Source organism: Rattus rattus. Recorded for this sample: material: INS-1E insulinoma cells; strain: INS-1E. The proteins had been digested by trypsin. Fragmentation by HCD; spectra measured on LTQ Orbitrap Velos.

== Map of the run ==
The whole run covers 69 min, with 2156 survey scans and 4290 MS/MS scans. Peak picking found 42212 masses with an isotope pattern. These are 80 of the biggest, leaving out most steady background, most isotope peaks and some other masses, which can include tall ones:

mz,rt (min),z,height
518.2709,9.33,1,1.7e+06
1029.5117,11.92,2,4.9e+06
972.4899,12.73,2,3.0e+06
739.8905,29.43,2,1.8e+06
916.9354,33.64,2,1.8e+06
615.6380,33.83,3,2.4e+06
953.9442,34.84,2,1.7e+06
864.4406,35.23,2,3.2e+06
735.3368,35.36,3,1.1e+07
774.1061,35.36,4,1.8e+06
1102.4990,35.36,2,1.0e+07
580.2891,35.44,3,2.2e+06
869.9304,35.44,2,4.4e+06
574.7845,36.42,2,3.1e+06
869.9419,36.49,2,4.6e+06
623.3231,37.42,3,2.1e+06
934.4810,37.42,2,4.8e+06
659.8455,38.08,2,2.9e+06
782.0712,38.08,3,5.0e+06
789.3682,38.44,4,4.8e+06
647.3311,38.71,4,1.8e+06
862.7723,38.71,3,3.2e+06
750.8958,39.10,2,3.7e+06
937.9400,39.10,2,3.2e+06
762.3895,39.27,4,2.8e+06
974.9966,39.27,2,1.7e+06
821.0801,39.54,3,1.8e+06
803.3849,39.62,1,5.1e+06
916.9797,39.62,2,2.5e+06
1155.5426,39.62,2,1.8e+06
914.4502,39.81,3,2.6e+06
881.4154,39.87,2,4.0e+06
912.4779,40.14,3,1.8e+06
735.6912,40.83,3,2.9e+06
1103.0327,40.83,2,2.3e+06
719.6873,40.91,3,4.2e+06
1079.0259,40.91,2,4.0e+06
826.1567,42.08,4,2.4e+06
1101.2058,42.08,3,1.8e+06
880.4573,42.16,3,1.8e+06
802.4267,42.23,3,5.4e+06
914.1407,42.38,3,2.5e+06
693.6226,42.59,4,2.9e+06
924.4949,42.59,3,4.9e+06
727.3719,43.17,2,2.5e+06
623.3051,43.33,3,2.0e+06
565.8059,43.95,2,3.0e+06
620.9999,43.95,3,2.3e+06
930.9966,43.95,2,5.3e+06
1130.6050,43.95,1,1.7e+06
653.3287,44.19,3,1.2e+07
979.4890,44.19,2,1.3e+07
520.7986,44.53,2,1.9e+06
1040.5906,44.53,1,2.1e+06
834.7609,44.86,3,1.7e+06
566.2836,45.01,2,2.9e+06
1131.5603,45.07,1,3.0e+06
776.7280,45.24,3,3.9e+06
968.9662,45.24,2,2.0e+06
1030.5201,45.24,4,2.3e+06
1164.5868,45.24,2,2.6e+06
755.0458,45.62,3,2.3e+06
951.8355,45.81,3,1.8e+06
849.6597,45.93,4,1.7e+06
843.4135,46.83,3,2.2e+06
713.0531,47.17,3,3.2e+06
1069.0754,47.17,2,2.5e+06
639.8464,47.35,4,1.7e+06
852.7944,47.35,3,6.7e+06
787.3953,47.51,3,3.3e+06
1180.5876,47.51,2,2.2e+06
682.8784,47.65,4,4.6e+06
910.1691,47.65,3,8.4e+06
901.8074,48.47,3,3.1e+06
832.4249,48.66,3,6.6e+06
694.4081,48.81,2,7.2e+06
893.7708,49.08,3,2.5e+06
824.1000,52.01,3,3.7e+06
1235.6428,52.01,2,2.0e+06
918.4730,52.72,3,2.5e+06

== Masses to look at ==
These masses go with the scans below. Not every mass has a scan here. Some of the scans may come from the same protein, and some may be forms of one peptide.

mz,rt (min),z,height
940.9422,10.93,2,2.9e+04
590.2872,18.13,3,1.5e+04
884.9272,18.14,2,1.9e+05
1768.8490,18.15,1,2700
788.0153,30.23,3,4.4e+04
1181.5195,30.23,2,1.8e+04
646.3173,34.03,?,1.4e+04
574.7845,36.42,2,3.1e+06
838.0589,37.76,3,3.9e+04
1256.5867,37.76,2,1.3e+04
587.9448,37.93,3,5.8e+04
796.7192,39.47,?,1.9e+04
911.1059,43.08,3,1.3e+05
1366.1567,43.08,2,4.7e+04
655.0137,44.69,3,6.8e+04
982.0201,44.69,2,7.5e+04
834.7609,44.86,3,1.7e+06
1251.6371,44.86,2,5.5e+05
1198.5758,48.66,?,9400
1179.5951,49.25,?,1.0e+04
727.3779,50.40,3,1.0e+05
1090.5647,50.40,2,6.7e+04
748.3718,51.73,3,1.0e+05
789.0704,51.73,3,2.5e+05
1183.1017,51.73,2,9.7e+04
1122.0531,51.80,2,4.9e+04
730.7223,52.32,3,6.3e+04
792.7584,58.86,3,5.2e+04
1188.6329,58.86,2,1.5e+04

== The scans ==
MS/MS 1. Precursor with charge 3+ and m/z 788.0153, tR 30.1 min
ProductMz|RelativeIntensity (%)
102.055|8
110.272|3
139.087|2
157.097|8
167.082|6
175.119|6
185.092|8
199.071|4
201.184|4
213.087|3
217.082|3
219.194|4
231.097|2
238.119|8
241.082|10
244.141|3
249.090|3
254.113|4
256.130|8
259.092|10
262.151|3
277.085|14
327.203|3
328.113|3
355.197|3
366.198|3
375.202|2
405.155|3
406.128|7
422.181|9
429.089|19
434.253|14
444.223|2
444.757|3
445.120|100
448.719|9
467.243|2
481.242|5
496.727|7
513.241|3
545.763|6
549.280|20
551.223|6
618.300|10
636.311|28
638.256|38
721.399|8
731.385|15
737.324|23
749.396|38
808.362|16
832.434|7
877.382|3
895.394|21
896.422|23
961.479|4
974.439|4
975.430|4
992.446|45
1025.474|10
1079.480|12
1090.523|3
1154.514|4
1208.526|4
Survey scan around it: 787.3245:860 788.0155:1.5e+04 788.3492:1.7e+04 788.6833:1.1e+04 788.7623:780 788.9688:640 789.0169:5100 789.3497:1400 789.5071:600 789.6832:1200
Explained peaks: 992.446 y9, 749.396 b4, 638.256 y5, 636.311 b3, 737.324 y6, 895.394 y8, 549.280 b2, 808.362 y7, 731.385 b4-H2O, 277.085 M(ox)E internal, 434.253 b1, 1079.480 y10, 241.082 EE-H2O internal, 618.300 b3-H2O, 1025.474 b6, 259.092 EE internal, 422.181 y3, 185.092 SP internal, 238.119 PSA-H2O internal, 102.055 E immonium, 157.097 SP-CO internal, 721.399 a4, 256.130 PSA internal, 832.434 b5-CH4SO, 496.727 y9 2+, 406.128 M(ox)EE internal, 175.119 y1, 551.223 y4, 167.082 SP-H2O internal, 975.430 y9-H2O isotope, 1154.514 b7, 1208.526 y11, 199.071 ES-H2O internal, 974.439 y9-H2O, 961.479 b6-CH4SO, 877.382 y8-H2O, 405.155 y3-NH3, 355.197 PSAV internal, 249.090 M(ox)E-CO internal, 217.082 ES internal, 244.141 y2-H2O, 1090.523 b7-CH4SO, 262.151 y2, 231.097 EE-CO internal
What it could be: {"(itraq8)-EDSIM(ox)EEESPSAVSEC(cam)SR": "99%"}
From: E3 ubiquitin-protein ligase (Ubr1, D5MTG9, Rattus norvegicus)

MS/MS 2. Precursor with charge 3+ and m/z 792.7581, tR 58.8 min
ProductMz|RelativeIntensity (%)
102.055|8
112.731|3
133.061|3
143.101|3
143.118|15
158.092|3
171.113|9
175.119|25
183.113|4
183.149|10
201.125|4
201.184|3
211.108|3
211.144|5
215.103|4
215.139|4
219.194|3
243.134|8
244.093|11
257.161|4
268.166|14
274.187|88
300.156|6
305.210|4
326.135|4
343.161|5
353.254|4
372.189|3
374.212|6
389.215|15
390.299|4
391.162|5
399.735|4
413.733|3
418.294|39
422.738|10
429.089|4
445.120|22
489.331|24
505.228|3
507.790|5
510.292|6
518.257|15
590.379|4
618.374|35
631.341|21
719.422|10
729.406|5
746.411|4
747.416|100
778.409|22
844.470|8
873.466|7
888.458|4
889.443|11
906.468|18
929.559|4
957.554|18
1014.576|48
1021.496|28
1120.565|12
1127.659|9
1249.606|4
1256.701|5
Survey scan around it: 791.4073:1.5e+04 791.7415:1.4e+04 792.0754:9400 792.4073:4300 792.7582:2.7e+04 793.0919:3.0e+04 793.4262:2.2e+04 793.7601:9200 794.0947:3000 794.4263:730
Explained peaks: 747.416 b4, 274.187 y2, 1014.576 b7, 418.294 b1, 618.374 b3, 1021.496 y8, 175.119 y1, 489.331 b2, 778.409 y6, 631.341 y5, 957.554 b6, 906.468 y7, 143.118 LG-CO internal, 389.215 y3, 518.257 y4, 268.166 PLG internal, 1120.565 y9, 889.443 y7-NH3, 244.093 DQ internal, 183.149 PL-CO internal, 719.422 a4, 171.113 LG internal, 1127.659 b8, 243.134 LE internal, 102.055 E immonium, 844.470 b5, 300.156 GLE internal, 510.292 PLGLE internal, 343.161 VDQ internal, 729.406 b4-H2O, 211.144 PL internal, 1256.701 b9, 391.162 DQF internal, 1249.606 y10, 929.559 a6, 305.210 tag ion, 215.103 VD internal, 390.299 a1, 888.458 y7-H2O, 257.161 y2-NH3, 590.379 a3, 215.139 LE-CO internal, 158.092 y1-NH3, 372.189 y3-NH3, 505.228 FLED internal
What it could be: {"(itraq8)-LAEEPLGLEVDQFLEDVR": "99%"}
From: Ribosome biogenesis protein NOP53 (Nop53, Q6QLN3, Rattus norvegicus)

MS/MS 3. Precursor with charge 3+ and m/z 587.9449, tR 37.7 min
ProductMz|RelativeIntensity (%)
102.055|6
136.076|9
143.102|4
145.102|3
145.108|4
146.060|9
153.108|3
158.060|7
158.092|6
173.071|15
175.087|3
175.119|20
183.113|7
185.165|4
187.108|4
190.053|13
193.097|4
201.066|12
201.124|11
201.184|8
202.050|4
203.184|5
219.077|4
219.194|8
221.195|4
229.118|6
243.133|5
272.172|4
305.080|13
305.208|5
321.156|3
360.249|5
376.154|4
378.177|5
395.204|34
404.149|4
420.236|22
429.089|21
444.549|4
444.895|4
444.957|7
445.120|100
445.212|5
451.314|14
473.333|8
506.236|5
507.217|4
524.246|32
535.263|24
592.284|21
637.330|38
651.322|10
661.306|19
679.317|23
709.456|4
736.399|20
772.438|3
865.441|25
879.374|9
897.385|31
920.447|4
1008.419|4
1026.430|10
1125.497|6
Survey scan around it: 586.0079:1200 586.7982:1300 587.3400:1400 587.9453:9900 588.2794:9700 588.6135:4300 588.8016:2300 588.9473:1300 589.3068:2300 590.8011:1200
Explained peaks: no ion series assigned
What it could be: no reliable match

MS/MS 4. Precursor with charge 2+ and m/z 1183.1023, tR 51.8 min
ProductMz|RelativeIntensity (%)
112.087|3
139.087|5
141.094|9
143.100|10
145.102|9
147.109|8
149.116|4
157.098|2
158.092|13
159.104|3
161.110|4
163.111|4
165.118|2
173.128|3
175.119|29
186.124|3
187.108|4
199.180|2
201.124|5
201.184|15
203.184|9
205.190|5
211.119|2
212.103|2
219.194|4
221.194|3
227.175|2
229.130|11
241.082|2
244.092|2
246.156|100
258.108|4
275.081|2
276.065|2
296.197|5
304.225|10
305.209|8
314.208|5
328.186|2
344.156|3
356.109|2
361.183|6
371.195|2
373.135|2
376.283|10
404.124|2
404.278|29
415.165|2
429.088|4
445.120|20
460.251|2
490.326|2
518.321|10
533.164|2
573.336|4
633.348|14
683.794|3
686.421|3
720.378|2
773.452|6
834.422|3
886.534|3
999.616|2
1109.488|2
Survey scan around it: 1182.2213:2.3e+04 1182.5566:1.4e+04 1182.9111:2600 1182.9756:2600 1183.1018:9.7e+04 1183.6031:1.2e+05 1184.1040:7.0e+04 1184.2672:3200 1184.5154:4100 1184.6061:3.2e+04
Explained peaks: 246.156 y2, 175.119 y1, 404.278 b1, 633.348 b3, 158.092 y1-NH3, 229.130 y2-NH3, 376.283 a1, 518.321 b2, 305.209 tag ion, 773.452 y7, 361.183 y3, 314.208 LLS internal, 201.124 LS internal, 296.197 LLS-H2O internal, 573.336 y5, 258.108 QE internal, 344.156 y3-NH3, 834.422 b5, 112.087 R-NH3 immonium, 886.534 y8, 686.421 y6, 173.128 LS-CO internal, 999.616 y9, 227.175 LL internal, 276.065 C(cam)D internal, 373.135 DQE internal, 460.251 y4, 404.124 C(cam)DQ internal, 490.326 a2, 199.180 LL-CO internal, 720.378 b4, 1109.488 b7, 371.195 QEL internal, 533.164 C(cam)DQE internal, 328.186 LVD internal, 244.092 DQ internal, 275.081 NC(cam) internal
What it could be: {"(itraq8)-VNDSNC(cam)DQELLSLLVDAR": "99%"}
From: NBAS subunit of NRZ tethering complex (Nbas, F1M0U5, Rattus norvegicus)

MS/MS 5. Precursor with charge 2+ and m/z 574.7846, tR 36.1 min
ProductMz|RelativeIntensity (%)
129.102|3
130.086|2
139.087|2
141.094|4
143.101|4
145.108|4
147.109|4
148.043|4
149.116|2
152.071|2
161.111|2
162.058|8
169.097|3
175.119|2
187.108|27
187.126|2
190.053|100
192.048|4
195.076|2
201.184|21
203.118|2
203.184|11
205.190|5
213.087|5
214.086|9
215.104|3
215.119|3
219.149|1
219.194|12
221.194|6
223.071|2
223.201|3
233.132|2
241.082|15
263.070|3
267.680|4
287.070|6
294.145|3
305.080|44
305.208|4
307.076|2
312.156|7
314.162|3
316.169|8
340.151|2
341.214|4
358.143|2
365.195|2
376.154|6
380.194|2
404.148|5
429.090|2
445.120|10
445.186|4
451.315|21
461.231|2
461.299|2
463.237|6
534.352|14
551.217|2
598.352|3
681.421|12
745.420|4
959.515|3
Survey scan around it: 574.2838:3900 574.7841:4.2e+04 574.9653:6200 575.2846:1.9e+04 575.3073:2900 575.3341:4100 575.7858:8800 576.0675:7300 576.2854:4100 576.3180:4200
Explained peaks: no ion series assigned
What it could be: unidentified

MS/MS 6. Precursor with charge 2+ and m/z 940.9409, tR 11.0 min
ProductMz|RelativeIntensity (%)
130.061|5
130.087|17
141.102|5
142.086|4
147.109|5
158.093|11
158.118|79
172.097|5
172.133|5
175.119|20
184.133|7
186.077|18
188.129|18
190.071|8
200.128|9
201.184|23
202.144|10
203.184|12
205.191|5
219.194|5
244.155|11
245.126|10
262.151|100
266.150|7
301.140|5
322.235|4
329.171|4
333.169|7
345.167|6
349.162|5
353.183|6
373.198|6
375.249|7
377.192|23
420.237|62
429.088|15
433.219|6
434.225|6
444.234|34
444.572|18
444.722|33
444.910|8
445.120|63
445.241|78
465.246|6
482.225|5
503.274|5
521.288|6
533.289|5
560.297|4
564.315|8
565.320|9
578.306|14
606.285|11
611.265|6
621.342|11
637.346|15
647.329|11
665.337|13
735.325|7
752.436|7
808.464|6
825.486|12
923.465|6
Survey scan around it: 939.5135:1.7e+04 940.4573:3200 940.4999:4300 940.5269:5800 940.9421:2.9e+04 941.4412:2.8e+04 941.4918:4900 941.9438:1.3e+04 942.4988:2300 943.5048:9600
Explained peaks: 262.151 y2, 420.237 b1, 175.119 y1, 637.346 a4, 578.306 b3, 665.337 b4, 158.093 y1-NH3, 606.285 y6, 647.329 b4-H2O, 245.126 y2-NH3, 735.325 y7, 266.150 PPA internal, 521.288 b2, 611.265 PPASEE internal, 353.183 SPPA internal, 482.225 PPASE internal, 503.274 b2-H2O, 560.297 b3-H2O
What it could be: {"(itraq8)-DTGSPPASEEATGDSR": "99%"}
From: Integrin alpha FG-GAP repeat containing 2 (Itfg2, A0ABK0LWZ2, Rattus norvegicus)

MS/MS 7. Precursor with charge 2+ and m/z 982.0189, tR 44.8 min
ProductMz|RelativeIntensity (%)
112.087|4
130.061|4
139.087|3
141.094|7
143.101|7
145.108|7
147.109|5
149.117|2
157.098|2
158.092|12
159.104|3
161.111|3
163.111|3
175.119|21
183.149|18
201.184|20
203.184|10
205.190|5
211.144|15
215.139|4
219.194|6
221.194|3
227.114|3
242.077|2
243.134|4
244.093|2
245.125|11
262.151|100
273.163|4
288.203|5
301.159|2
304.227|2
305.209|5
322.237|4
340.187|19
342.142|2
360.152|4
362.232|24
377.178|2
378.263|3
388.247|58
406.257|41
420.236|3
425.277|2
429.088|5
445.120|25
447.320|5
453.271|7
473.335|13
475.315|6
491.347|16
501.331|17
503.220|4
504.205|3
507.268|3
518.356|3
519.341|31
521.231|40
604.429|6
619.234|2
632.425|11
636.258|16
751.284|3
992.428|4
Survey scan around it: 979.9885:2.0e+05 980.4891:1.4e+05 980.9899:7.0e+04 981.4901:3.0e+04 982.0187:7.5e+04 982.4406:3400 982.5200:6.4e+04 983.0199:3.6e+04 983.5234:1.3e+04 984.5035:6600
Explained peaks: 262.151 y2, 406.257 b1, 521.231 y5, 519.341 b2, 175.119 y1, 340.187 PLE internal, 183.149 LP-CO internal, 501.331 b2-H2O, 636.258 y6, 491.347 a2, 211.144 LP internal, 158.092 y1-NH3, 245.125 y2-NH3, 632.425 b3, 453.271 LPLE internal, 604.429 a3, 305.209 tag ion, 112.087 R-NH3 immonium, 243.134 LE internal, 360.152 y3-NH3, 503.220 y5-H2O, 992.428 y9, 215.139 LE-CO internal, 378.263 a1, 504.205 y5-NH3, 751.284 y7, 244.093 QD internal, 619.234 y6-NH3, 377.178 y3
What it could be: {"(itraq8)-TLLPLELQDDGSDSR": "99%"}
From: Vacuolar protein sorting-associated protein 72 homolog (Vps72, F7FDV0, Rattus norvegicus)

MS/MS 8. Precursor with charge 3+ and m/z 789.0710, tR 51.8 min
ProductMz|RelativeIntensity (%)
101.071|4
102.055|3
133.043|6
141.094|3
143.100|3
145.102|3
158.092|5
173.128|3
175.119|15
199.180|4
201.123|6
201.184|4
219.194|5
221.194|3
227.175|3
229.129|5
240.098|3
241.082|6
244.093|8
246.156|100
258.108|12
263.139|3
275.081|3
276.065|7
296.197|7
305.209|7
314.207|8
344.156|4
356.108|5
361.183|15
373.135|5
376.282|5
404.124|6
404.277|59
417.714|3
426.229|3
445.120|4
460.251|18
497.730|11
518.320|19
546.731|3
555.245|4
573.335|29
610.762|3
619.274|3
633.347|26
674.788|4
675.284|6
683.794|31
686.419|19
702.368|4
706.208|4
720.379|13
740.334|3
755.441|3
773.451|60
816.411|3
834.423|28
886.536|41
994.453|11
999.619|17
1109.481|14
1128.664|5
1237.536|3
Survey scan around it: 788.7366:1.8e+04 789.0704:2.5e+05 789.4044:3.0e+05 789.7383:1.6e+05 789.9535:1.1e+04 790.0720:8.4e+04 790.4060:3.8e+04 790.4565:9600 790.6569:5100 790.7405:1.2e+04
The same neutral mass as scan 4, at another charge and at about the same time. The peaks in common include scan 4's y2, y3, y4, y5, y6, y7, y8 and y9.
Explained peaks: 246.156 y2, 773.451 y7, 404.277 b1, 886.536 y8, 573.335 y5, 834.423 b5, 633.347 b3, 686.419 y6, 518.320 b2, 460.251 y4, 999.619 y9, 361.183 y3, 175.119 y1, 1109.481 b7, 720.379 b4, 258.108 QE internal, 994.453 b6, 314.207 LLS internal, 244.093 DQ internal, 296.197 LLS-H2O internal, 305.209 tag ion, 276.065 C(cam)D internal, 404.124 C(cam)DQ internal, 133.043 C(cam) immonium, 201.123 LS internal, 373.135 DQE internal, 229.129 y2-NH3, 1128.664 y10, 376.282 a1, 158.092 y1-NH3, 199.180 LL-CO internal, 344.156 y3-NH3, 702.368 b4-H2O, 101.071 Q immonium, 227.175 LL internal, 173.128 LS-CO internal, 816.411 b5-H2O, 240.098 QE-H2O internal, 102.055 E immonium, 1237.536 b8, 275.081 NC(cam) internal, 755.441 y7-H2O
What it could be: {"(itraq8)-VNDSNC(cam)DQELLSLLVDAR": "99%"}
From: NBAS subunit of NRZ tethering complex (Nbas, F1M0U5, Rattus norvegicus)

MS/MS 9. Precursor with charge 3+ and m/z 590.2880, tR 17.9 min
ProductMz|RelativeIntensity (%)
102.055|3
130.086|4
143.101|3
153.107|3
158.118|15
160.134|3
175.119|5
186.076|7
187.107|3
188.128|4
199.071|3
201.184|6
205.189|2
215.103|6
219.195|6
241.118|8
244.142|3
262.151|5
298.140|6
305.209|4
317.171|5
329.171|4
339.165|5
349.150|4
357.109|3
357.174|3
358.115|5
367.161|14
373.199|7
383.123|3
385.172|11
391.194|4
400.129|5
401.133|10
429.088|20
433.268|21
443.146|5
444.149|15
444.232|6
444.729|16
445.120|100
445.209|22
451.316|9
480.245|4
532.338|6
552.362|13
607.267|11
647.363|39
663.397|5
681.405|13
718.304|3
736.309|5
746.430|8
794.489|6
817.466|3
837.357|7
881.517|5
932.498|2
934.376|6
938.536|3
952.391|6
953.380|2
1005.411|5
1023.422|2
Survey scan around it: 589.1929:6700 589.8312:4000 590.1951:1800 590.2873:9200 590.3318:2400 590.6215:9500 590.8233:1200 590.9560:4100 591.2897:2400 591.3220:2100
Explained peaks: 647.363 b3, 433.268 b1, 607.267 y5, 746.430 b4, 837.357 y7, 934.376 y8-H2O, 952.391 y8, 532.338 b2, 175.119 y1, 1005.411 y9-H2O, 262.151 y2, 736.309 y6, 391.194 y3, 305.209 tag ion, 244.142 y2-H2O, 817.466 b5, 718.304 y6-H2O, 102.055 E immonium, 1023.422 y9, 932.498 b6, 953.380 y8 isotope
What it could be: {"(itraq8)-QVDVADTESEESR": "99%"}
From: NBAS subunit of NRZ tethering complex (Nbas, F1M0U5, Rattus norvegicus)

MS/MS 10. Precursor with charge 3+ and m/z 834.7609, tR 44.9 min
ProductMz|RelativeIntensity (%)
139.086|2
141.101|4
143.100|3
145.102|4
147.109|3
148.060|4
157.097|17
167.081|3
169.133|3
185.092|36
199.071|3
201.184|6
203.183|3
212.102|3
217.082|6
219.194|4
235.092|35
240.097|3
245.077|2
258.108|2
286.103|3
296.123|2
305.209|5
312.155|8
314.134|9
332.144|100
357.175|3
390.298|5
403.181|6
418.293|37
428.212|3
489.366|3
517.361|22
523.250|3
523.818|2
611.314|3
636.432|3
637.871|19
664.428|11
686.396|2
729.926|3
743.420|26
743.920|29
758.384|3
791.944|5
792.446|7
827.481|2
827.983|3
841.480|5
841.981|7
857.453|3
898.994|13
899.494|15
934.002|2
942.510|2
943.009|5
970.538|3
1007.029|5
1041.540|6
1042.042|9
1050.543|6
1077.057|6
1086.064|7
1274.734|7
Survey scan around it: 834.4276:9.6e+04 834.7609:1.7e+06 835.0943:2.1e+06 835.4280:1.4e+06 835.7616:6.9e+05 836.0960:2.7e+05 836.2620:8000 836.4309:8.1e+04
Explained peaks: 332.144 y3, 418.293 b1, 185.092 PS internal, 235.092 y2, 743.920 b10 2+ isotope, 743.420 b10 2+, 517.361 b2, 637.871 b8 2+, 157.097 PS-CO internal, 899.494 b13 2+ isotope, 898.994 b13 2+, 664.428 b3, 314.134 y3-H2O, 1042.042 b16-NH3 2+, 312.155 PVD internal, 1274.734 b8, 841.981 b12 2+ isotope, 1086.064 b17 2+, 792.446 b11 2+ isotope, 1041.540 b16-H2O 2+, 1050.543 b16 2+, 1077.057 b17-H2O 2+, 217.082 y2-H2O, 403.181 y4, 1007.029 b15 2+, 841.480 b12 2+, 791.944 b11 2+, 390.298 a1, 305.209 tag ion, 943.009 b14 2+ isotope, 148.060 y1, 167.081 PS-H2O internal, 523.250 PNPVD internal, 212.102 PN internal, 611.314 PERID internal, 489.366 a2, 636.432 a3, 942.510 b14 2+, 934.002 b14-NH3 2+, 686.396 b9 2+, 523.818 b6 2+
What it could be: {"(itraq8)-LVFPERIDPNPVDSESAPSE": "99%"}
From: TIP41-like protein (Tiprl, A2VCX1, Rattus norvegicus)

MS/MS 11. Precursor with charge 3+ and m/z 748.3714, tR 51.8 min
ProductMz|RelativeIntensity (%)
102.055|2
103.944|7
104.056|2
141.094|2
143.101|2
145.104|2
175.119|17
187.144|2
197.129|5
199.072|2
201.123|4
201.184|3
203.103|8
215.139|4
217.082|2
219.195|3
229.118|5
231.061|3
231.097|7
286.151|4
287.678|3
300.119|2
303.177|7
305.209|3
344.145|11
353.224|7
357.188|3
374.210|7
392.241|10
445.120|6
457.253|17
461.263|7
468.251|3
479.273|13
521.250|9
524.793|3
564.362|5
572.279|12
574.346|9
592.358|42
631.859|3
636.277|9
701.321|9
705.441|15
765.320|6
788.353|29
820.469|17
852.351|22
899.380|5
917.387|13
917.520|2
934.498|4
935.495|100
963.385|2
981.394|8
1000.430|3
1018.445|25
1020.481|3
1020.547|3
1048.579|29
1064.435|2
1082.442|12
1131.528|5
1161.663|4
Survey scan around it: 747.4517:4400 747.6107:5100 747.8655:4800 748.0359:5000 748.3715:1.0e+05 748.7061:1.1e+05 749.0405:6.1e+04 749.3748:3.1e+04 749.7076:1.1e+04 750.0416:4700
Explained peaks: 935.495 b6, 592.358 b3, 1048.579 b7, 788.353 y7-CH4SO, 1018.445 y9-CH4SO, 852.351 y7, 457.253 y4-CH4SO, 175.119 y1, 820.469 b5, 705.441 b4, 479.273 b2, 917.387 y8-CH4SO, 1082.442 y9, 572.279 y5-CH4SO, 344.145 LDD internal, 392.241 b1, 636.277 y5, 701.321 y6-CH4SO, 574.346 b3-H2O, 521.250 y4, 203.103 TE-CO internal, 981.394 y8, 461.263 b2-H2O, 374.210 y3, 231.097 TE internal, 303.177 y2, 765.320 y6, 229.118 LD internal, 564.362 a3, 197.129 LT-H2O internal, 1131.528 y10-CH4SO, 1161.663 b8, 215.139 LT internal, 201.123 SL internal, 286.151 y2-NH3, 231.061 DD internal, 305.209 tag ion, 357.188 y3-NH3, 102.055 E immonium, 217.082 ES internal, 199.072 ES-H2O internal, 187.144 LT-CO internal, 963.385 y8-H2O, 1064.435 y9-H2O
What it could be: {"(itraq8)-SSLLDDLLTESEDM(ox)AQR": "99%"}
From: Dynamin-1-like protein (Dnm1l, O35303, Rattus norvegicus)

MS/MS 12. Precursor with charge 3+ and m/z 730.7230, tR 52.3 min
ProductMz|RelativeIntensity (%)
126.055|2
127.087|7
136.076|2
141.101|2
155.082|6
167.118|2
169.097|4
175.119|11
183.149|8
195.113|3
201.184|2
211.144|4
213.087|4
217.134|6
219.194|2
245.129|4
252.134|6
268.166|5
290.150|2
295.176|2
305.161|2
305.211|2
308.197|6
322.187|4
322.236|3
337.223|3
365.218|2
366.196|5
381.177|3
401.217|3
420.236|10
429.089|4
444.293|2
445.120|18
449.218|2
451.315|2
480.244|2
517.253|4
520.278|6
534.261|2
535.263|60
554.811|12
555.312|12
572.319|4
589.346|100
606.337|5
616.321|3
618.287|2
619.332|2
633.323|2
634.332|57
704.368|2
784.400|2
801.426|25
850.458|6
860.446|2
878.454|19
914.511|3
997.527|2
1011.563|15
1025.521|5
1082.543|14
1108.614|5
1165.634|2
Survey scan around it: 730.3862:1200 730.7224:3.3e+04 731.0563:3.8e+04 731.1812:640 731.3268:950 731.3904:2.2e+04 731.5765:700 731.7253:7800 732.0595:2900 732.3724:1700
Explained peaks: 589.346 y5, 535.263 b2, 634.332 b3, 801.426 y7, 878.454 b5, 1011.563 y9, 1082.543 b7, 555.312 y10 2+ isotope, 554.811 y10 2+, 175.119 y1, 420.236 b1, 183.149 PL-CO internal, 127.087 GP-CO internal, 155.082 GP internal, 217.134 PF-CO internal, 252.134 GPP internal, 520.278 PPLPD internal, 308.197 PPL internal, 850.458 a5, 606.337 a3, 268.166 PAV internal, 1025.521 b6, 1108.614 y10, 211.144 PL internal, 245.129 PF internal, 213.087 PD internal, 572.319 y5-NH3, 517.253 b2-H2O, 169.097 PA internal, 322.187 y2, 914.511 y8, 401.217 y7 2+, 195.113 PP internal, 616.321 b3-H2O, 381.177 PDPA internal, 1165.634 y11, 997.527 a6, 295.176 y5 2+, 305.161 y2-NH3, 480.244 PDPAV internal, 141.101 PA-CO internal, 449.218 PFFG internal, 365.218 GPPL internal, 167.118 PP-CO internal, 784.400 y7-NH3, 704.368 y6, 860.446 b5-H2O, 305.211 tag ion
What it could be: {"(itraq8)-DDVPFFGPPLPDPAVFR": "99%"}
From: Rap1 GTPase-activating protein (Rap1gap, A0A8I5ZN32, Rattus norvegicus)

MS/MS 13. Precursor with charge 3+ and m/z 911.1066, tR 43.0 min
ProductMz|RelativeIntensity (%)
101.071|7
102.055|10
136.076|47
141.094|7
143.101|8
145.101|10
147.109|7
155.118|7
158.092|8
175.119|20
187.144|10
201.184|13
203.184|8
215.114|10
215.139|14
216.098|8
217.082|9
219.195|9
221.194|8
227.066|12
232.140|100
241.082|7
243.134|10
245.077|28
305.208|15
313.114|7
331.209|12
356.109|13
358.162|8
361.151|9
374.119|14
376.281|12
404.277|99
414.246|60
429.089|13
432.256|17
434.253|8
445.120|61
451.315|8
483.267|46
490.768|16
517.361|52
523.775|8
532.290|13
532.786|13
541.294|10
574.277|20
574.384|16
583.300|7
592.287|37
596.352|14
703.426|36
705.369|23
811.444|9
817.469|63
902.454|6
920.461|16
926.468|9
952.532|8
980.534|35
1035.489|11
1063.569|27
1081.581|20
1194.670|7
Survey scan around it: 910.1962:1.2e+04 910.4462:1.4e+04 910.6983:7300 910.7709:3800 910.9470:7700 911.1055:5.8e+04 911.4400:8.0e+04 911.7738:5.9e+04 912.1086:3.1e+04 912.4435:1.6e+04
Explained peaks: 232.140 y2, 404.277 b1, 817.469 b5, 414.246 y4-H2O, 517.361 b2, 136.076 Y immonium, 592.287 y5, 703.426 b4, 980.534 b6, 245.077 ED internal, 1063.569 b7-H2O, 705.369 y6, 175.119 y1, 1081.581 b7, 574.277 y5-H2O, 432.256 y4, 574.384 b3, 920.461 y8, 305.208 tag ion, 374.119 EDE internal, 215.139 TL internal, 356.109 EDE-H2O internal, 331.209 y3, 227.066 ED-H2O internal, 376.281 a1, 1035.489 y9, 102.055 E immonium, 187.144 TL-CO internal, 215.114 y2-NH3, 243.134 LE internal, 361.151 C(cam)TV internal, 217.082 ED-CO internal, 158.092 y1-NH3, 952.532 a6, 358.162 LED internal, 216.098 SQ internal, 1194.670 b8, 101.071 Q immonium, 902.454 y8-H2O
What it could be: {"(itraq8)-VLGENYTLEDEEDSQIC(cam)TVGR": "99%"}
From: 116 kDa U5 small nuclear ribonucleoprotein component (Eftud2, F1LM66, Rattus norvegicus)

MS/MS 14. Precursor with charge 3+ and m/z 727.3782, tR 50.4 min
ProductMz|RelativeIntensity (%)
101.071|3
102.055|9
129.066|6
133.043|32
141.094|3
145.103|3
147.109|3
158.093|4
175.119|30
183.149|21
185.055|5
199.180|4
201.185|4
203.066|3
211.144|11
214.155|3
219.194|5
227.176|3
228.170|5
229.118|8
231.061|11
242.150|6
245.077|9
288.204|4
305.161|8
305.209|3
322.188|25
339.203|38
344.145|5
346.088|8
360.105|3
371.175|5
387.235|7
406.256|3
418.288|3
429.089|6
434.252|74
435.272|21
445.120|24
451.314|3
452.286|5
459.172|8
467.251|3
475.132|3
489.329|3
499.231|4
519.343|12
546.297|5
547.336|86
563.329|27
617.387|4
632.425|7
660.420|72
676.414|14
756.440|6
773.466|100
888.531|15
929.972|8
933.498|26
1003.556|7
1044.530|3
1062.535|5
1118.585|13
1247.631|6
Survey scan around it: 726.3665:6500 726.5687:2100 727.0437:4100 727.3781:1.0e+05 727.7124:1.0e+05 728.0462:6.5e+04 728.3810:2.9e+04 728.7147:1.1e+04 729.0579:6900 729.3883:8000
Explained peaks: 773.466 y6, 547.336 b2, 434.252 b1, 660.420 b3, 339.203 PLQ internal, 133.043 C(cam) immonium, 175.119 y1, 563.329 y4, 933.498 y7, 322.188 y2, 435.272 y3, 183.149 PL-CO internal, 888.531 b5, 676.414 y5, 1118.585 b7, 519.343 a2, 211.144 PL internal, 231.061 DD internal, 245.077 DE internal, 102.055 E immonium, 305.161 y2-NH3, 459.172 LDDD internal, 346.088 DDD internal, 229.118 LD internal, 387.235 y6 2+, 1003.556 b6, 632.425 a3, 756.440 y6-NH3, 1247.631 b8, 242.150 LQ internal, 452.286 PLQI internal, 344.145 LDD internal, 371.175 C(cam)PL internal, 1062.535 y8, 546.297 y4-NH3, 158.093 y1-NH3, 199.180 II-CO internal, 499.231 C(cam)PLQ internal, 406.256 a1, 305.209 tag ion, 101.071 Q immonium, 360.105 DDE internal, 475.132 DDDE internal, 203.066 DD-CO internal, 214.155 LQ-CO internal, 1044.530 y8-H2O, 227.176 II internal, 467.251 y7 2+
What it could be: {"(itraq8)-EIILDDDEC(cam)PLQIFR": "99%"}
From: Afadin (Afdn, O35889, Rattus norvegicus)

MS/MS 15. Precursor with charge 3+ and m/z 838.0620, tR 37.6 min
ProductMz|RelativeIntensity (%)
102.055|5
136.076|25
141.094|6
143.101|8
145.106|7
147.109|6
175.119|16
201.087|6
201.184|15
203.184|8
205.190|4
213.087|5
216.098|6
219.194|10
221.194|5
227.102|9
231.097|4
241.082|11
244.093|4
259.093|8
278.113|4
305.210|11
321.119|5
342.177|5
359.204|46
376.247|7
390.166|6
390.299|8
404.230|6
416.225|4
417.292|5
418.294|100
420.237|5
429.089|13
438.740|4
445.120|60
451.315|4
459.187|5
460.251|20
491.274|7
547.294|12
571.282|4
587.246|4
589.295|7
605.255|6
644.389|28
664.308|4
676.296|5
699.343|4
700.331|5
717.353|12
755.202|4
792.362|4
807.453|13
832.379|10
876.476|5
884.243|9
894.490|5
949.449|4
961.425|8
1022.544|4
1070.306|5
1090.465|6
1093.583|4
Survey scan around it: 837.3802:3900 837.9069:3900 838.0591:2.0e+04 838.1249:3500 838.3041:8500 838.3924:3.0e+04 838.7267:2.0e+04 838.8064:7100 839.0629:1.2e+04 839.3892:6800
Explained peaks: 418.294 b1, 359.204 y3, 644.389 b3, 136.076 Y immonium, 460.251 y4, 175.119 y1, 807.453 b4, 717.353 y6, 305.210 tag ion, 241.082 EE-H2O internal, 832.379 y7, 227.102 PE internal, 259.093 EE internal, 390.299 a1, 961.425 y8, 589.295 y5, 605.255 PEYSQ internal, 1090.465 y9, 390.166 PEY internal, 216.098 SQ internal, 201.087 AE internal, 342.177 y3-NH3, 700.331 y6-NH3, 213.087 ET-H2O internal, 102.055 E immonium, 876.476 b5-H2O, 676.296 PEYSQA internal, 894.490 b5, 1022.544 b6, 699.343 y6-H2O, 1093.583 b7, 244.093 DQ internal, 571.282 y5-H2O, 231.097 ET internal
What it could be: {"(itraq8)-LPEYSQAAEEEEDQETPSR": "99%"}
From: Apoptotic chromatin condensation inducer in the nucleus (Acin1, E9PST5, Rattus norvegicus)

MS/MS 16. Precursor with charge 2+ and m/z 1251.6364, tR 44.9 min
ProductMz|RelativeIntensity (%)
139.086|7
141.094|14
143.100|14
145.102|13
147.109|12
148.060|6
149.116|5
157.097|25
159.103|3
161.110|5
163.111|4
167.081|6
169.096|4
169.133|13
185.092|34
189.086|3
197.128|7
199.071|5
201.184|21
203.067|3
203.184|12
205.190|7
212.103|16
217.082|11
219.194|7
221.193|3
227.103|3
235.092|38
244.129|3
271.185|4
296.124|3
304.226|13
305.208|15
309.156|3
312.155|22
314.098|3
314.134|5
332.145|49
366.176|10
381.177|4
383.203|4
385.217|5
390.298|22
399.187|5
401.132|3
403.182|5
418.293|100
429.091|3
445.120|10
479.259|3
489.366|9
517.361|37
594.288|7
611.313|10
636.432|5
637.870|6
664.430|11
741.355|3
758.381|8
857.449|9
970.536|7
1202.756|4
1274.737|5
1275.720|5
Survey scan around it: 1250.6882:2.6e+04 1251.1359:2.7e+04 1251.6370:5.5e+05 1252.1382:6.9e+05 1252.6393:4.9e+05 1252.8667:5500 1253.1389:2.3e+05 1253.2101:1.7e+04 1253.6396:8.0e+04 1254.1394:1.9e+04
The same neutral mass as scan 10, at another charge and at about the same time. Recurring here: scan 10's b1, b2, b3, b8, y1, y2, y3 and y4.
Explained peaks: 418.293 b1, 332.145 y3, 235.092 y2, 517.361 b2, 185.092 PS internal, 157.097 PS-CO internal, 312.155 PVD internal, 390.298 a1, 212.103 PN internal, 305.208 tag ion, 169.133 PV-CO internal, 217.082 y2-H2O, 664.430 b3, 611.313 PERID internal, 489.366 a2, 197.128 PV internal, 148.060 y1, 167.081 PS-H2O internal, 403.182 y4, 1274.737 b8, 314.134 y3-H2O, 636.432 a3, 1275.720 b8 isotope, 399.187 PVDS internal, 385.217 RID internal, 383.203 PER internal, 169.096 AP internal, 309.156 PNP internal, 203.067 DS internal, 227.103 PE internal
What it could be: {"(itraq8)-LVFPERIDPNPVDSESAPSE": "90%"}
From: TIP41-like protein (Tiprl, A2VCX1, Rattus norvegicus)

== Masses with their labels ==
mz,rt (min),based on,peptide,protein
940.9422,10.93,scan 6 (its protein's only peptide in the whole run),(itraq8)-DTGSPPASEEATGDSR,Itfg2 (rests on one peptide)
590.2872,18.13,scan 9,(itraq8)-QVDVADTESEESR,Nbas
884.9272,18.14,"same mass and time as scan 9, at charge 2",(itraq8)-QVDVADTESEESR,Nbas
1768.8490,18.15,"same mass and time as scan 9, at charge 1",(itraq8)-QVDVADTESEESR,Nbas
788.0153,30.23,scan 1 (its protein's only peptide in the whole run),(itraq8)-EDSIM(ox)EEESPSAVSEC(cam)SR,Ubr1 (rests on one peptide)
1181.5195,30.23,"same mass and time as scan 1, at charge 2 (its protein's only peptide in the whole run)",(itraq8)-EDSIM(ox)EEESPSAVSEC(cam)SR,Ubr1 (rests on one peptide)
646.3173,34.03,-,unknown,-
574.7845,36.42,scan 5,unknown,-
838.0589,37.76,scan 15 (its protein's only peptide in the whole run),(itraq8)-LPEYSQAAEEEEDQETPSR,Acin1 (rests on one peptide)
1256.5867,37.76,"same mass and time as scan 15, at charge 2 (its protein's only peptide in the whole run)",(itraq8)-LPEYSQAAEEEEDQETPSR,Acin1 (rests on one peptide)
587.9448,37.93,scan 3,unknown,-
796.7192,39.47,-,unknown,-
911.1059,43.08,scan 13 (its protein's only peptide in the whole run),(itraq8)-VLGENYTLEDEEDSQIC(cam)TVGR,Eftud2 (rests on one peptide)
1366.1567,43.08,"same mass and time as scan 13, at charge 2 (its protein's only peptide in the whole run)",(itraq8)-VLGENYTLEDEEDSQIC(cam)TVGR,Eftud2 (rests on one peptide)
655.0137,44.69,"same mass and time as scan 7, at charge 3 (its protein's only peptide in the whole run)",(itraq8)-TLLPLELQDDGSDSR,Vps72 (rests on one peptide)
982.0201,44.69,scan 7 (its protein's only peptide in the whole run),(itraq8)-TLLPLELQDDGSDSR,Vps72 (rests on one peptide)
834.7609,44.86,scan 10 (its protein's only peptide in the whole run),(itraq8)-LVFPERIDPNPVDSESAPSE,Tiprl (rests on one peptide)
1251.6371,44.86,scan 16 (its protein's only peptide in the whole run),(itraq8)-LVFPERIDPNPVDSESAPSE,Tiprl (rests on one peptide)
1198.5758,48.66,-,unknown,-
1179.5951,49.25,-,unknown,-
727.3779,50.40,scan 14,(itraq8)-EIILDDDEC(cam)PLQIFR,Afdn
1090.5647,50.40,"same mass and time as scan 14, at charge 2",(itraq8)-EIILDDDEC(cam)PLQIFR,Afdn
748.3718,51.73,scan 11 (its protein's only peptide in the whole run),(itraq8)-SSLLDDLLTESEDM(ox)AQR,Dnm1l (rests on one peptide)
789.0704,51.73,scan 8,(itraq8)-VNDSNC(cam)DQELLSLLVDAR,Nbas
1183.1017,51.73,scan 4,(itraq8)-VNDSNC(cam)DQELLSLLVDAR,Nbas
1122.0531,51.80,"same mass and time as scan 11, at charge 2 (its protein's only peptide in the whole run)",(itraq8)-SSLLDDLLTESEDM(ox)AQR,Dnm1l (rests on one peptide)
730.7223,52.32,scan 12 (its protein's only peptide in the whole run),(itraq8)-DDVPFFGPPLPDPAVFR,Rap1gap (rests on one peptide)
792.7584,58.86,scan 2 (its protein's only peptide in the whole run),(itraq8)-LAEEPLGLEVDQFLEDVR,Nop53 (rests on one peptide)
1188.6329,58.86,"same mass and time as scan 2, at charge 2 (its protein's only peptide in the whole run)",(itraq8)-LAEEPLGLEVDQFLEDVR,Nop53 (rests on one peptide)

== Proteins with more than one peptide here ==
- Scans 4, 8 and 9: 2 peptides of NBAS subunit of NRZ tethering complex (Nbas, F1M0U5, Rattus norvegicus). These scans cover residues 2166-2178 and 2303-2320 of its 2393 residues.